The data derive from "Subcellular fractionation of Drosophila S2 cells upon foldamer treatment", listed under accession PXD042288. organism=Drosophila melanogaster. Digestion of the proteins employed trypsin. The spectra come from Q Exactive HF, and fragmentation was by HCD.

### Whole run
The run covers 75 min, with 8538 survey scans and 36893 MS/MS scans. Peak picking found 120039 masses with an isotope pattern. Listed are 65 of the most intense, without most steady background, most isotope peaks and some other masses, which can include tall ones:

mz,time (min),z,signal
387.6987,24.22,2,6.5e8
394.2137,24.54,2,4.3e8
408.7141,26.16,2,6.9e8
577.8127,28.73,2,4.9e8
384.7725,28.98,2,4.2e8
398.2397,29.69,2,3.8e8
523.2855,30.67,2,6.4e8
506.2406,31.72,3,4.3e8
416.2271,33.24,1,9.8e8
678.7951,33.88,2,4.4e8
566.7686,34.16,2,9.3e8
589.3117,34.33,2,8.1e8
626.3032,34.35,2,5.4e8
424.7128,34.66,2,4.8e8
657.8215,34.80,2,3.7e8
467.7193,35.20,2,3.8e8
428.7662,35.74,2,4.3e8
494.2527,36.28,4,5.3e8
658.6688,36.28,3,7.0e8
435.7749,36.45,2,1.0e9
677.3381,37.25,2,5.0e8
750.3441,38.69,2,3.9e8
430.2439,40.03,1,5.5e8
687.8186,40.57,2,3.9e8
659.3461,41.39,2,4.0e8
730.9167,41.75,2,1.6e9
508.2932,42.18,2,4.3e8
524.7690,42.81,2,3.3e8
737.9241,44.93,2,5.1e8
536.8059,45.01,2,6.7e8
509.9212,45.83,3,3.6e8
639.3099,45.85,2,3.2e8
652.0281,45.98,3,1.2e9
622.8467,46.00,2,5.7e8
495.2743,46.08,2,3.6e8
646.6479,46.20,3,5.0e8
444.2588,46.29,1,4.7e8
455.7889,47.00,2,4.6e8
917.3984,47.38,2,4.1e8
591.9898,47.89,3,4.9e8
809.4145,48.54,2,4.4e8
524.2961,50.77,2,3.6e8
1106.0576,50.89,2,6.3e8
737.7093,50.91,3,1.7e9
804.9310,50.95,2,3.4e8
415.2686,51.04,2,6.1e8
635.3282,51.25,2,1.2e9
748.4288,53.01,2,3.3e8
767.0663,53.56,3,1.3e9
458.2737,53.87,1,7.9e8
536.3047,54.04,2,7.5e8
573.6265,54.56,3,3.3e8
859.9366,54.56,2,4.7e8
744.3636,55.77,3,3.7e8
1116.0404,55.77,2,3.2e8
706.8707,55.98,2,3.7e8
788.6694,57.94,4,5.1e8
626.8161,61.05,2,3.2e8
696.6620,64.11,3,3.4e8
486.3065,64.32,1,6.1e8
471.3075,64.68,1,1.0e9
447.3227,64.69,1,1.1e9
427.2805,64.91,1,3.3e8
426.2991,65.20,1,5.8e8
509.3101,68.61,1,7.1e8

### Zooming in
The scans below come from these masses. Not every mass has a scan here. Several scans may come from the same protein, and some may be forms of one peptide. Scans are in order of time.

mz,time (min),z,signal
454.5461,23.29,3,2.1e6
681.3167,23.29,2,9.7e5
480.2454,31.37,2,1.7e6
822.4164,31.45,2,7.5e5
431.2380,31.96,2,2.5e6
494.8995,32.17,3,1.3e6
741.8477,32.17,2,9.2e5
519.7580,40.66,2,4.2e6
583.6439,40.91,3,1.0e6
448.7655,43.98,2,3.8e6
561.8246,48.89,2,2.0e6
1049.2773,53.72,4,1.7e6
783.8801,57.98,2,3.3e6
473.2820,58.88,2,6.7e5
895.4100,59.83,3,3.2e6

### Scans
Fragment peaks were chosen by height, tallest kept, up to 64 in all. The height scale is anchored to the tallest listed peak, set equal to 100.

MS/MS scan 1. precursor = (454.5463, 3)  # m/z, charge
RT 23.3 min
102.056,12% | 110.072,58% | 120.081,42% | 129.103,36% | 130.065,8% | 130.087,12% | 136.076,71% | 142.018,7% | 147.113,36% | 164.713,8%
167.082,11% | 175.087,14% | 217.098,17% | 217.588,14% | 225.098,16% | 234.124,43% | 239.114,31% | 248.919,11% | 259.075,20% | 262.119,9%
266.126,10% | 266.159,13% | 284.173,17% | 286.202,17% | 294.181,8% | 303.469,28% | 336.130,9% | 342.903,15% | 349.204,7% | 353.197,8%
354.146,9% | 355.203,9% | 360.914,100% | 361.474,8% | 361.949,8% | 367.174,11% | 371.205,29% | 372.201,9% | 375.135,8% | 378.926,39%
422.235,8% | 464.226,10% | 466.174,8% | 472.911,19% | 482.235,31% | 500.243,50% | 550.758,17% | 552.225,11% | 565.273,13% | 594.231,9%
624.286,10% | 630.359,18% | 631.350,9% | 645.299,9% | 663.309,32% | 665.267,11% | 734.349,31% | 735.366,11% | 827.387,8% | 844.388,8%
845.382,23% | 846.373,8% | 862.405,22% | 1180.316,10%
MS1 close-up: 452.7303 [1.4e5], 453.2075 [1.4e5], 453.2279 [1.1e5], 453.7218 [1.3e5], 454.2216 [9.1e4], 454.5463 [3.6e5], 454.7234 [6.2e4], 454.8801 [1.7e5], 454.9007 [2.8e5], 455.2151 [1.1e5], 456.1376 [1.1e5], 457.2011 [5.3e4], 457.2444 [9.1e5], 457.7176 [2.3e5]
Sequence: NFTHQAYESHK
Reliability: near certain, 99%
Source protein: Hydroxylysine kinase (Hykk, Q8SY12)
Identified fragments: 102.056 is immonium E, 110.072 is immonium H, 120.081 is immonium F, 129.103 is y_1-H2O+, 130.087 is y_1-NH3+, 136.076 is immonium Y, 147.113 is y_1+, 225.098 is int. SH, 234.124 is a_2+, 239.114 is int. TH, 262.119 is b_2+, 266.126 is int. HQ, 266.159 is y_2-H2O+, 284.173 is y_2+, 353.197 is y_3-H2O+, 367.174 is int. THQ, 371.205 is y_3+, 482.235 is y_4-H2O+, 500.243 is y_4+, 550.758 is y_9++, 624.286 is y_10++, 645.299 is y_5-H2O+, 663.309 is y_5+, 734.349 is y_6+, 844.388 is b_7-H2O+, 845.382 is y_7-NH3+, 862.405 is y_7+

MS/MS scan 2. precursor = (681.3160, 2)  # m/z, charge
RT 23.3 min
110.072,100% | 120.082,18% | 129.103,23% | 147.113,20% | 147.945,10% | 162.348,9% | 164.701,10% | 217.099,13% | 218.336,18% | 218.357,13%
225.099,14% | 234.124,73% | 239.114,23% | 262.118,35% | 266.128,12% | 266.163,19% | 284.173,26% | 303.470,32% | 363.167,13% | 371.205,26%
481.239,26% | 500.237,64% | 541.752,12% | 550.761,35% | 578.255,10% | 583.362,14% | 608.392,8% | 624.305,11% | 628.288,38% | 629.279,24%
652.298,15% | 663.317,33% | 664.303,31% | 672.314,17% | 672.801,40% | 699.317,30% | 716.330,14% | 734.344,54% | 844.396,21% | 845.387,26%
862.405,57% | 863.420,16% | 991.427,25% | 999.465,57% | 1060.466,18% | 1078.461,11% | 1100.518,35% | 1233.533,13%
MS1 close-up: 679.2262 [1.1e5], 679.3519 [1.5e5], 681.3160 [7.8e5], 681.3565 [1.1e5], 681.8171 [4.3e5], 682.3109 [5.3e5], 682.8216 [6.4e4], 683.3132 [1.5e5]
The same neutral mass as scan 1, at another charge and at about the same time. Recurring here: that scan's b_2+, y_1+, y_2+, y_3+, y_5+, y_6+, y_7+ and y_9++.
Sequence: NFTHQAYESHK
Reliability: near certain, 99%
Source protein: Hydroxylysine kinase (Hykk, Q8SY12)
Identified fragments: 110.072 is immonium H, 120.082 is immonium F, 129.103 is y_1-H2O+, 147.113 is y_1+, 225.099 is int. SH, 234.124 is a_2+, 239.114 is int. TH, 262.118 is b_2+, 266.163 is y_2-H2O+, 284.173 is y_2+, 363.167 is b_3+, 371.205 is y_3+, 541.752 is y_9-H2O++, 550.761 is y_9++, 628.288 is b_5+, 663.317 is y_5+, 672.314 is precursor-H2O++, 672.801 is precursor-NH3++, 699.317 is b_6+, 716.330 is y_6-H2O+, 734.344 is y_6+, 844.396 is y_7-H2O+, 845.387 is y_7-NH3+, 862.405 is y_7+, 991.427 is b_8+, 999.465 is y_8+, 1060.466 is b_9-H2O+, 1078.461 is b_9+, 1100.518 is y_9+

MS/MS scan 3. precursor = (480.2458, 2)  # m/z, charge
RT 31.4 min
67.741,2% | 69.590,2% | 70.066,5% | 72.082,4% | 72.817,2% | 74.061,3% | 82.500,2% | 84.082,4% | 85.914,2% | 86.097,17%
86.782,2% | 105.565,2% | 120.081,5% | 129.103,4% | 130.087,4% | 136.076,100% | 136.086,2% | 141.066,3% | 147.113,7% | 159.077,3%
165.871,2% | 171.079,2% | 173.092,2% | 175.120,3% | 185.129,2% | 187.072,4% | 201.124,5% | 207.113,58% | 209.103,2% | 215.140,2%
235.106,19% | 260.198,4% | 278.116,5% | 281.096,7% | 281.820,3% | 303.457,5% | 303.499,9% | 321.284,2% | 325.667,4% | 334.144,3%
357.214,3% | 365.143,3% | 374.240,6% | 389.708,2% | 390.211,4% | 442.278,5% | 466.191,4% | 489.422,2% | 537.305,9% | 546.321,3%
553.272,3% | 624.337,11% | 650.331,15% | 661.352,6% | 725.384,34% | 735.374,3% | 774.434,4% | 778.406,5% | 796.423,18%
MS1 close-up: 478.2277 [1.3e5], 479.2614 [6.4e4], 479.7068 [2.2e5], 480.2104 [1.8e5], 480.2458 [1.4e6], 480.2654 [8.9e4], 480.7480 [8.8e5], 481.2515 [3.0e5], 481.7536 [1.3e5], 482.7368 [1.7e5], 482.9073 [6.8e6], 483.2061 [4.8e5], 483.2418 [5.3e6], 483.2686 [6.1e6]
Sequence: YATSYNLK
Reliability: near certain, 99%
Source protein: GM01519p (Pld3, Q9VIF2)
Identified fragments: 74.061 is immonium T, 84.082 is immonium K-NH3, 86.097 is immonium L/I, 129.103 is y_1-H2O+, 130.087 is y_1-NH3+, 136.076 is immonium Y, 147.113 is y_1+, 173.092 is int. AT, 207.113 is a_2+, 235.106 is b_2+, 260.198 is y_2+, 278.116 is int. YN, 357.214 is y_3-NH3+, 365.143 is int. SYN, 374.240 is y_3+, 389.708 is y_7-H2O++, 466.191 is int. TSYN, 537.305 is y_4+, 624.337 is y_5+, 725.384 is y_6+, 778.406 is y_7-H2O+, 796.423 is y_7+

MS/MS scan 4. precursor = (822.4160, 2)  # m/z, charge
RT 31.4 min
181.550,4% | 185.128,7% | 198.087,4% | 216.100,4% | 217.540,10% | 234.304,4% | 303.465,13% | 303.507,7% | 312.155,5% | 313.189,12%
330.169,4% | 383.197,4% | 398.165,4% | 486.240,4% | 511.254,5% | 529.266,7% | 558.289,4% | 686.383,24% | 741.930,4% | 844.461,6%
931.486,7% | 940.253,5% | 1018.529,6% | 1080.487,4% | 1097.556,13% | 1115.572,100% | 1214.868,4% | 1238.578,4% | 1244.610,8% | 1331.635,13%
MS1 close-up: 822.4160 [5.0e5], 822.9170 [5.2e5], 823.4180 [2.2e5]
Sequence: IAQSEPSSGTPNLNTK
Reliability: near certain, 99%
Source protein: GM01519p (Pld3, Q9VIF2)
Identified fragments: 185.128 is b_2+, 198.087 is int. QS-H2O, 216.100 is int. QS, 313.189 is b_3+, 383.197 is b_4-NH3+, 511.254 is b_5-H2O+, 529.266 is b_5+, 558.289 is y_11++, 686.383 is y_6+, 844.461 is y_8+, 931.486 is y_9+, 1018.529 is y_10+, 1097.556 is y_11-H2O+, 1115.572 is y_11+, 1244.610 is y_12+, 1331.635 is y_13+

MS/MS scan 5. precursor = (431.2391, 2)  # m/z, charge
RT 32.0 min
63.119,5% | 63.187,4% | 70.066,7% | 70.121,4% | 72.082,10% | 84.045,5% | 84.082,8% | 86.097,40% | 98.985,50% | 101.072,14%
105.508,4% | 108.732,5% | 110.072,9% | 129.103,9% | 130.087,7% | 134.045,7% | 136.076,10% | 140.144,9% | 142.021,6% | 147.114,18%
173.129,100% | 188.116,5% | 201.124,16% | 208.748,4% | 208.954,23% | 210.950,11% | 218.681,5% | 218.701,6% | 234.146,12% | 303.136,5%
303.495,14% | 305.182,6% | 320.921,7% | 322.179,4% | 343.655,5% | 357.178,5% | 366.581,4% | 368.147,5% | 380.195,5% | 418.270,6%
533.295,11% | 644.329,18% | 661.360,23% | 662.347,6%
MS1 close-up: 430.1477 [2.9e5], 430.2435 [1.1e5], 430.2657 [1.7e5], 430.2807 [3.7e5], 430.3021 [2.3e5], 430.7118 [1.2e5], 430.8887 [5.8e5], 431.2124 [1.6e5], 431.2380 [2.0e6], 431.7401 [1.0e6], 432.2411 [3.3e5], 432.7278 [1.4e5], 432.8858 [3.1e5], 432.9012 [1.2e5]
Sequence: SLQDLASK
Reliability: near certain, 99%
Source protein: GM01519p (Pld3, Q9VIF2)
Identified fragments: 84.045 is immonium Q-NH3, 84.082 is immonium K-NH3, 86.097 is immonium L/I, 101.072 is immonium Q, 129.103 is y_1-H2O+, 130.087 is y_1-NH3+, 147.114 is y_1+, 173.129 is a_2+, 201.124 is b_2+, 234.146 is y_2+, 305.182 is y_3+, 322.179 is y_6-H2O++, 357.178 is int. LQD, 418.270 is y_4+, 533.295 is y_5+, 644.329 is y_6-NH3+, 661.360 is y_6+

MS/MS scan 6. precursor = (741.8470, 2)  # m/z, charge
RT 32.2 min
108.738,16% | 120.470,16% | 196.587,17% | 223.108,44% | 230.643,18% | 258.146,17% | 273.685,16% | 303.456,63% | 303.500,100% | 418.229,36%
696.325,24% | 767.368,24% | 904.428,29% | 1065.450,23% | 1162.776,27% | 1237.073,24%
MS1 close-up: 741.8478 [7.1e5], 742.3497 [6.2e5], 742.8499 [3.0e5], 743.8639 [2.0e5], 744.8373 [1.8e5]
Sequence: SYTLNHAYDAAEK
Reliability: very likely, 90%
Source protein: Hydroxylysine kinase (Hykk, Q8SY12)
Identified fragments: 223.108 is a_2+, 258.146 is y_2-H2O+, 418.229 is y_4+, 696.325 is y_6+, 767.368 is y_7+, 904.428 is y_8+, 1065.450 is b_9+

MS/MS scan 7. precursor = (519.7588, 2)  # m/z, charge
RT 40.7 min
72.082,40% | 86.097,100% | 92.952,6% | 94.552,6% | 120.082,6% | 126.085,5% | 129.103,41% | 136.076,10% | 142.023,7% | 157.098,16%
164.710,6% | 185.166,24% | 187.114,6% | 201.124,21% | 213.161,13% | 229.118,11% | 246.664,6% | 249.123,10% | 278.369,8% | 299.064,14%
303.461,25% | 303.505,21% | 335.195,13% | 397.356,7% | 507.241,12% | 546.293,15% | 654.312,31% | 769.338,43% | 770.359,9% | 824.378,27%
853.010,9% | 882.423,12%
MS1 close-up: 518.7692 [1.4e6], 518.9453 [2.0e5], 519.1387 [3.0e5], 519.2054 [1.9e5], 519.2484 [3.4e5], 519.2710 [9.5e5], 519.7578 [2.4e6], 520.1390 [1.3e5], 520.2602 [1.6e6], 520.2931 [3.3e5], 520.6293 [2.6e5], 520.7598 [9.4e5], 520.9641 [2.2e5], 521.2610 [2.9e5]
Sequence: GVIDFGDTSK
Reliability: near certain, 99%
Source protein: Hydroxylysine kinase (Hykk, Q8SY12)
Identified fragments: 72.082 is immonium V, 86.097 is immonium L/I, 120.082 is immonium F, 129.103 is a_2+, 157.098 is b_2+, 185.166 is int. VI-CO, 201.124 is int. ID-CO, 213.161 is int. VI, 229.118 is int. ID, 335.195 is y_3+, 507.241 is y_5+, 654.312 is y_6+, 769.338 is y_7+, 882.423 is y_8+

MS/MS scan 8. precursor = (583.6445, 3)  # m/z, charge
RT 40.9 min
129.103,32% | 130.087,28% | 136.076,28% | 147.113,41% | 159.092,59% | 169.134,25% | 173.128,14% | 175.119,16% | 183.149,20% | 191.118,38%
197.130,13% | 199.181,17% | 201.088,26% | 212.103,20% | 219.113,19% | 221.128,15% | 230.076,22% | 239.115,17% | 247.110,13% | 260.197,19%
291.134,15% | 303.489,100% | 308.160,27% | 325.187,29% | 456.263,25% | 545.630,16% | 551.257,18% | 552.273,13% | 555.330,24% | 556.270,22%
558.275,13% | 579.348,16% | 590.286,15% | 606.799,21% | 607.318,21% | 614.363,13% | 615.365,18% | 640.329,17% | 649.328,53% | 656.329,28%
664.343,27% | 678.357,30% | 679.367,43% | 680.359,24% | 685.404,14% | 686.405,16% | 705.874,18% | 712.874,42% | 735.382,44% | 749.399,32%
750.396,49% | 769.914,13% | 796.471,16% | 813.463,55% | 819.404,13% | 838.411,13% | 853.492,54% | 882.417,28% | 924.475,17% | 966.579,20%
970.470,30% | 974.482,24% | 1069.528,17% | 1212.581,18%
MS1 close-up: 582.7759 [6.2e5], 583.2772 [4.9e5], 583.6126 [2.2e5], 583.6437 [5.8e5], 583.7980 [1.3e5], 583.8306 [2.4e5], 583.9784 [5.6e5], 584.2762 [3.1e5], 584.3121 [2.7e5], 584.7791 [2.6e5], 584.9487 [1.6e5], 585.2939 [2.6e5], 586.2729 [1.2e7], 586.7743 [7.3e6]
Sequence: NPLIVTHC[+58.0055]PHGYVLK
Reliability: very likely, 90%
Source protein: Hydroxylysine kinase (Hykk, Q8SY12)
Identified fragments: 129.103 is y_1-H2O+, 130.087 is y_1-NH3+, 136.076 is immonium Y, 147.113 is y_1+, 212.103 is b_2+, 260.197 is y_2+, 308.160 is b_3-NH3+, 325.187 is b_3+, 545.630 is y_14+++, 556.270 is y_9++, 579.348 is y_5+, 606.799 is y_10++, 656.329 is y_11++, 712.874 is y_12++, 813.463 is y_7+, 974.482 is y_8+, 1212.581 is y_10+

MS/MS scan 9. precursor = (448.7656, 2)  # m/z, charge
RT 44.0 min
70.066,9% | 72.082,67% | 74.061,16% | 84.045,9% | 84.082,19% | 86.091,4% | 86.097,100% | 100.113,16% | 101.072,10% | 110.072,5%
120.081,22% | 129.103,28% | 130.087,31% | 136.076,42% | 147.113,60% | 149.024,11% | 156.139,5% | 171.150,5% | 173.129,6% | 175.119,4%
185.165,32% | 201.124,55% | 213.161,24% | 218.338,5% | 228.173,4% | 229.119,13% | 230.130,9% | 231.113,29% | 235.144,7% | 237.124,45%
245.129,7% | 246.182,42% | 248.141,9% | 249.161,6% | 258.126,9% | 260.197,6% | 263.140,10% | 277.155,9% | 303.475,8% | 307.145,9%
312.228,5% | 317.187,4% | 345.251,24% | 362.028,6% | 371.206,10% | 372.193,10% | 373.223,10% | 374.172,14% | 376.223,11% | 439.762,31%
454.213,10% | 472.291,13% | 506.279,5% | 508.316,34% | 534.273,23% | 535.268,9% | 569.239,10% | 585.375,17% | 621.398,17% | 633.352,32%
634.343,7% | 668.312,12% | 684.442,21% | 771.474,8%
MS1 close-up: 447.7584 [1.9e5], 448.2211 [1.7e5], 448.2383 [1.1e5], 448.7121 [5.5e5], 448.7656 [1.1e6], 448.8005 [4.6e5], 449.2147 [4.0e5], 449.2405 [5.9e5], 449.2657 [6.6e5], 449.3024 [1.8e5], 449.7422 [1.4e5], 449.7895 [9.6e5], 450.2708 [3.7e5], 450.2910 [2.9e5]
Sequence: QFLYVVK
Reliability: near certain, 99%
Source protein: Hydroxylysine kinase (Hykk, Q8SY12)
Identified fragments: 72.082 is immonium V, 84.045 is immonium Q-NH3, 84.082 is immonium K-NH3, 86.097 is immonium L/I, 101.072 is a_1+, 120.081 is immonium F, 129.103 is y_1-H2O+, 130.087 is y_1-NH3+, 136.076 is immonium Y, 147.113 is y_1+, 228.173 is y_2-H2O+, 235.144 is int. YV-CO, 246.182 is y_2+, 248.141 is a_2+, 249.161 is int. LY-CO, 258.126 is b_2-H2O+, 263.140 is int. YV, 277.155 is int. LY, 345.251 is y_3+, 371.206 is b_3-H2O+, 372.193 is b_3-NH3+, 376.223 is y_6-NH3++, 439.762 is precursor-H2O++, 508.316 is y_4+, 534.273 is b_4-H2O+, 621.398 is y_5+

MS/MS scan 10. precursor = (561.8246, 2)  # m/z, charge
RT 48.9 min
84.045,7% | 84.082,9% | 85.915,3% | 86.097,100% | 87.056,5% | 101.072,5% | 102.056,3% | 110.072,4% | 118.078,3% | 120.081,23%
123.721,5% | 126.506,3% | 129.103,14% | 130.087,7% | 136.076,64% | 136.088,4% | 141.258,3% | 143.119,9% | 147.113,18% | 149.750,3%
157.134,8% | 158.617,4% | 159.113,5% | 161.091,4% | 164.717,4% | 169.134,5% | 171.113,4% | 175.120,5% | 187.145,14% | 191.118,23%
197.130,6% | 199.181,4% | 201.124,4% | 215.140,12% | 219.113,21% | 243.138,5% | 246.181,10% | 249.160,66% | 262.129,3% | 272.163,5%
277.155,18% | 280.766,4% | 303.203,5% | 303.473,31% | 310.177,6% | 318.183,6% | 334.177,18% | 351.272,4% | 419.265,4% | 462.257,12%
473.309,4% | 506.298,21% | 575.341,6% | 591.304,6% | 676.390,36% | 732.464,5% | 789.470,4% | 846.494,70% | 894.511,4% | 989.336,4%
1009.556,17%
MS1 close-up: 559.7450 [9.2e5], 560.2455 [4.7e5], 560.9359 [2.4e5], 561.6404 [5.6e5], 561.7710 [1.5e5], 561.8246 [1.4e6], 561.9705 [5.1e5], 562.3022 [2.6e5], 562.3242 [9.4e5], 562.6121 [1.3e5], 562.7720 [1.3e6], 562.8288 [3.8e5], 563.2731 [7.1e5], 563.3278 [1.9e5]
Sequence: LYGITISEVK
Reliability: near certain, 99%
Source protein: Hydroxylysine kinase (Hykk, Q8SY12)
Identified fragments: 84.045 is immonium E-H2O, 84.082 is immonium K-NH3, 86.097 is immonium L/I, 102.056 is immonium E, 129.103 is y_1-H2O+, 130.087 is y_1-NH3+, 136.076 is immonium Y, 143.119 is int. GI-CO, 147.113 is y_1+, 171.113 is int. GI, 187.145 is int. IT-CO, 197.130 is int. IT-H2O, 201.124 is int. IS, 215.140 is int. IT, 246.181 is y_2+, 249.160 is a_2+, 272.163 is int. GIT, 277.155 is b_2+, 334.177 is b_3+, 462.257 is y_4+, 575.341 is y_5+, 676.390 is y_6+, 789.470 is y_7+, 846.494 is y_8+, 1009.556 is y_9+

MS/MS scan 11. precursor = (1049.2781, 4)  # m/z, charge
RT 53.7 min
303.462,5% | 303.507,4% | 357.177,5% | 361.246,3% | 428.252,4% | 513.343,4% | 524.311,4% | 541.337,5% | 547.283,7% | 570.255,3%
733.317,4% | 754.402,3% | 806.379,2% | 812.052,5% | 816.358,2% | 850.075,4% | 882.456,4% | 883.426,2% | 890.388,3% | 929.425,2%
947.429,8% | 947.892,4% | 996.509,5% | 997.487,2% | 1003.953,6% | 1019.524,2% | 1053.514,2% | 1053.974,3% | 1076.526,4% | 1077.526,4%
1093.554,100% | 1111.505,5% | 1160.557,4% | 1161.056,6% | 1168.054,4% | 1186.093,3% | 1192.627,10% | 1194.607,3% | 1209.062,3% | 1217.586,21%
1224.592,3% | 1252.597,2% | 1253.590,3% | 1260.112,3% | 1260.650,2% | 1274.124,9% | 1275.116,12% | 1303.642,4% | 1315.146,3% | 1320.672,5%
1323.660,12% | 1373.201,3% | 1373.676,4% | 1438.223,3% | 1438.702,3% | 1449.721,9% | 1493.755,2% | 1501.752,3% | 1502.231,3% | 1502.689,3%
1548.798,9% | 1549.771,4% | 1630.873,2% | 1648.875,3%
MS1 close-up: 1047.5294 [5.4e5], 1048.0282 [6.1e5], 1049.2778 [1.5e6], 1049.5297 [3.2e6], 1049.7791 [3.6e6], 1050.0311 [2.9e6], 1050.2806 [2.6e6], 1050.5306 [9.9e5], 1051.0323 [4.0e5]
Sequence: VLSQLPSM(ox)EHQIIHGDFNEQNIVVEQVPNQTEYTIK
Reliability: very likely, 90%
Source protein: Hydroxylysine kinase (Hykk, Q8SY12)
Identified fragments: 357.177 is int. VEQ, 361.246 is y_3+, 428.252 is b_4+, 513.343 is a_5+, 524.311 is y_4+, 541.337 is b_5+, 547.283 is y_9++, 570.255 is int. PNQTE, 733.317 is int. PNQTEY, 754.402 is y_6+, 812.052 is b_21+++, 882.456 is y_7+, 996.509 is y_8+, 1019.524 is y_26+++, 1076.526 is y_9-NH3+, 1077.526 is y_9-NH3+ M+1, 1093.554 is y_9+, 1160.557 is b_20++, 1161.056 is b_20++ M+1, 1192.627 is y_10+, 1209.062 is b_21-NH3++, 1217.586 is b_21++, 1274.124 is b_22++, 1303.642 is y_11-NH3+, 1315.146 is b_23-NH3++, 1320.672 is y_11+, 1323.660 is b_23++, 1373.201 is b_24++, 1449.721 is y_12+, 1501.752 is b_26++, 1548.798 is y_13+

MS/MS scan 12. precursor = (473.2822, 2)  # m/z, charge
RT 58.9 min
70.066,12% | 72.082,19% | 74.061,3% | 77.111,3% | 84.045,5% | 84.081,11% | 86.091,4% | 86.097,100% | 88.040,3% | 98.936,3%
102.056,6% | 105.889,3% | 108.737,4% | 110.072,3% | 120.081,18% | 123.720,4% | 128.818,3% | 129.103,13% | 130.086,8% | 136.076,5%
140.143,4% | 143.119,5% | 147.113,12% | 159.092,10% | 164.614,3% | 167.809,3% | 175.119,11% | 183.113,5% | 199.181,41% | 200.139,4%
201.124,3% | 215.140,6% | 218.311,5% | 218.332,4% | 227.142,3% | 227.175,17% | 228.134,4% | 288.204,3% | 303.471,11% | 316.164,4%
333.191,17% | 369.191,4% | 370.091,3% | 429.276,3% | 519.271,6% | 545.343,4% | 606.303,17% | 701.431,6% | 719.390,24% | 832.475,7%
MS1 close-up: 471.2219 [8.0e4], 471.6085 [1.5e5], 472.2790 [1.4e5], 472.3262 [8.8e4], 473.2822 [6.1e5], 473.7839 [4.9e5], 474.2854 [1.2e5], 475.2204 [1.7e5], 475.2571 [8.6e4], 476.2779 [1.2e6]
Sequence: LLISWWK
Reliability: near certain, 99%
Source protein: GM01519p (Pld3, Q9VIF2)
Identified fragments: 84.081 is immonium K-NH3, 86.097 is immonium L/I, 129.103 is y_1-H2O+, 130.086 is y_1-NH3+, 147.113 is y_1+, 159.092 is immonium W, 183.113 is int. IS-H2O, 199.181 is a_2+, 201.124 is int. IS, 227.175 is b_2+, 316.164 is y_2-NH3+, 333.191 is y_2+, 519.271 is y_3+, 606.303 is y_4+, 719.390 is y_5+, 832.475 is y_6+

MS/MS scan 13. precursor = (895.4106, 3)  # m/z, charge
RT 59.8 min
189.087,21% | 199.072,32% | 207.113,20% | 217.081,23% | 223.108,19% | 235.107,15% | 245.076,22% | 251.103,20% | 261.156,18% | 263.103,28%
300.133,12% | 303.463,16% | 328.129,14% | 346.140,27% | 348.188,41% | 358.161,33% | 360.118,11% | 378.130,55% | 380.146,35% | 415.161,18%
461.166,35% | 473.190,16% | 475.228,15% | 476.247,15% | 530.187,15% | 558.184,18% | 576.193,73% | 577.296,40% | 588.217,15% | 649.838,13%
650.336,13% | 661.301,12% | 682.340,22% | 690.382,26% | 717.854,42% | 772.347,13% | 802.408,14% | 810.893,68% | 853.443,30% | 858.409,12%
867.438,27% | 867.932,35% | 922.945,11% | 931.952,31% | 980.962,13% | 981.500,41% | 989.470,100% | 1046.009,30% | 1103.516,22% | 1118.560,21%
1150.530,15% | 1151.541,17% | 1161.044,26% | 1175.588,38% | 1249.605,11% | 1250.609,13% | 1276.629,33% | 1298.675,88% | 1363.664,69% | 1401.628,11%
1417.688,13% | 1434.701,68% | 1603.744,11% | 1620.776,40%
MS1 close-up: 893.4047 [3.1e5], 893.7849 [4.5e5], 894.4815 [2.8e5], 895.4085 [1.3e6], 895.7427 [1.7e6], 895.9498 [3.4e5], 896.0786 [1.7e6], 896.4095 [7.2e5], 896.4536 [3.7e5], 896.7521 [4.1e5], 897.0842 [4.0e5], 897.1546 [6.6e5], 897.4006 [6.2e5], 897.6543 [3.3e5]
Sequence: ESFDDIDELWASTGHQYLTQSNK
Reliability: near certain, 99%
Source protein: Hydroxylysine kinase (Hykk, Q8SY12)
Identified fragments: 189.087 is a_2+, 199.072 is b_2-H2O+, 207.113 is int. SF-CO, 217.081 is b_2+, 235.107 is int. SF, 245.076 is int. DE, 261.156 is y_2+, 263.103 is int. FD, 346.140 is b_3-H2O+, 348.188 is y_3+, 358.161 is int. IDE, 378.130 is int. FDD, 461.166 is b_4-H2O+, 473.190 is int. DIDE, 476.247 is y_4+, 576.193 is b_5-H2O+, 577.296 is y_5+, 682.340 is y_12++, 690.382 is y_6+, 717.854 is y_13++, 810.893 is y_14++, 853.443 is y_7+, 867.438 is y_15++, 867.932 is y_15++ M+1, 922.945 is y_16-H2O++, 931.952 is y_16++, 980.962 is y_17-NH3++, 981.500 is y_8+, 989.470 is y_17++, 1046.009 is y_18++, 1103.516 is y_19++, 1118.560 is y_9+, 1161.044 is y_20++, 1175.588 is y_10+, 1276.629 is y_11+, 1363.664 is y_12+, 1417.688 is y_13-NH3+, 1434.701 is y_13+, 1603.744 is y_14-NH3+, 1620.776 is y_14+

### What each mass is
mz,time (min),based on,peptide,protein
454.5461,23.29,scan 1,NFTHQAYESHK,Hykk
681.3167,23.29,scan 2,NFTHQAYESHK,Hykk
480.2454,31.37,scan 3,YATSYNLK,Pld3
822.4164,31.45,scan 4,IAQSEPSSGTPNLNTK,Pld3
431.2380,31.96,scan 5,SLQDLASK,Pld3
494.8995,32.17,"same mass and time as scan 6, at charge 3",SYTLNHAYDAAEK,Hykk
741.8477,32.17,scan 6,SYTLNHAYDAAEK,Hykk
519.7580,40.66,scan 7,GVIDFGDTSK,Hykk
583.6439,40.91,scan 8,NPLIVTHC[+58.0055]PHGYVLK,Hykk
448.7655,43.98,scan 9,QFLYVVK,Hykk
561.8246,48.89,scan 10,LYGITISEVK,Hykk
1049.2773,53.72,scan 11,VLSQLPSM(ox)EHQIIHGDFNEQNIVVEQVPNQTEYTIK,Hykk
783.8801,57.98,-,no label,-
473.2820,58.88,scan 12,LLISWWK,Pld3
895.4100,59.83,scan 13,ESFDDIDELWASTGHQYLTQSNK,Hykk

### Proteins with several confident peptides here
- Scans 1, 2, 6, 7, 8, 9, 10, 11 and 13: 8 peptides of Hydroxylysine kinase (Hykk, Q8SY12). These scans cover residues 16-28, 78-87, 107-121, 212-222, 235-241, 260-305 and 395-417 of its 417 residues.
- Scans 3, 4, 5 and 12: 4 peptides of GM01519p (Pld3, Q9VIF2). These scans cover residues 173-188, 281-288, 375-381 and 393-400 of its 494 residues.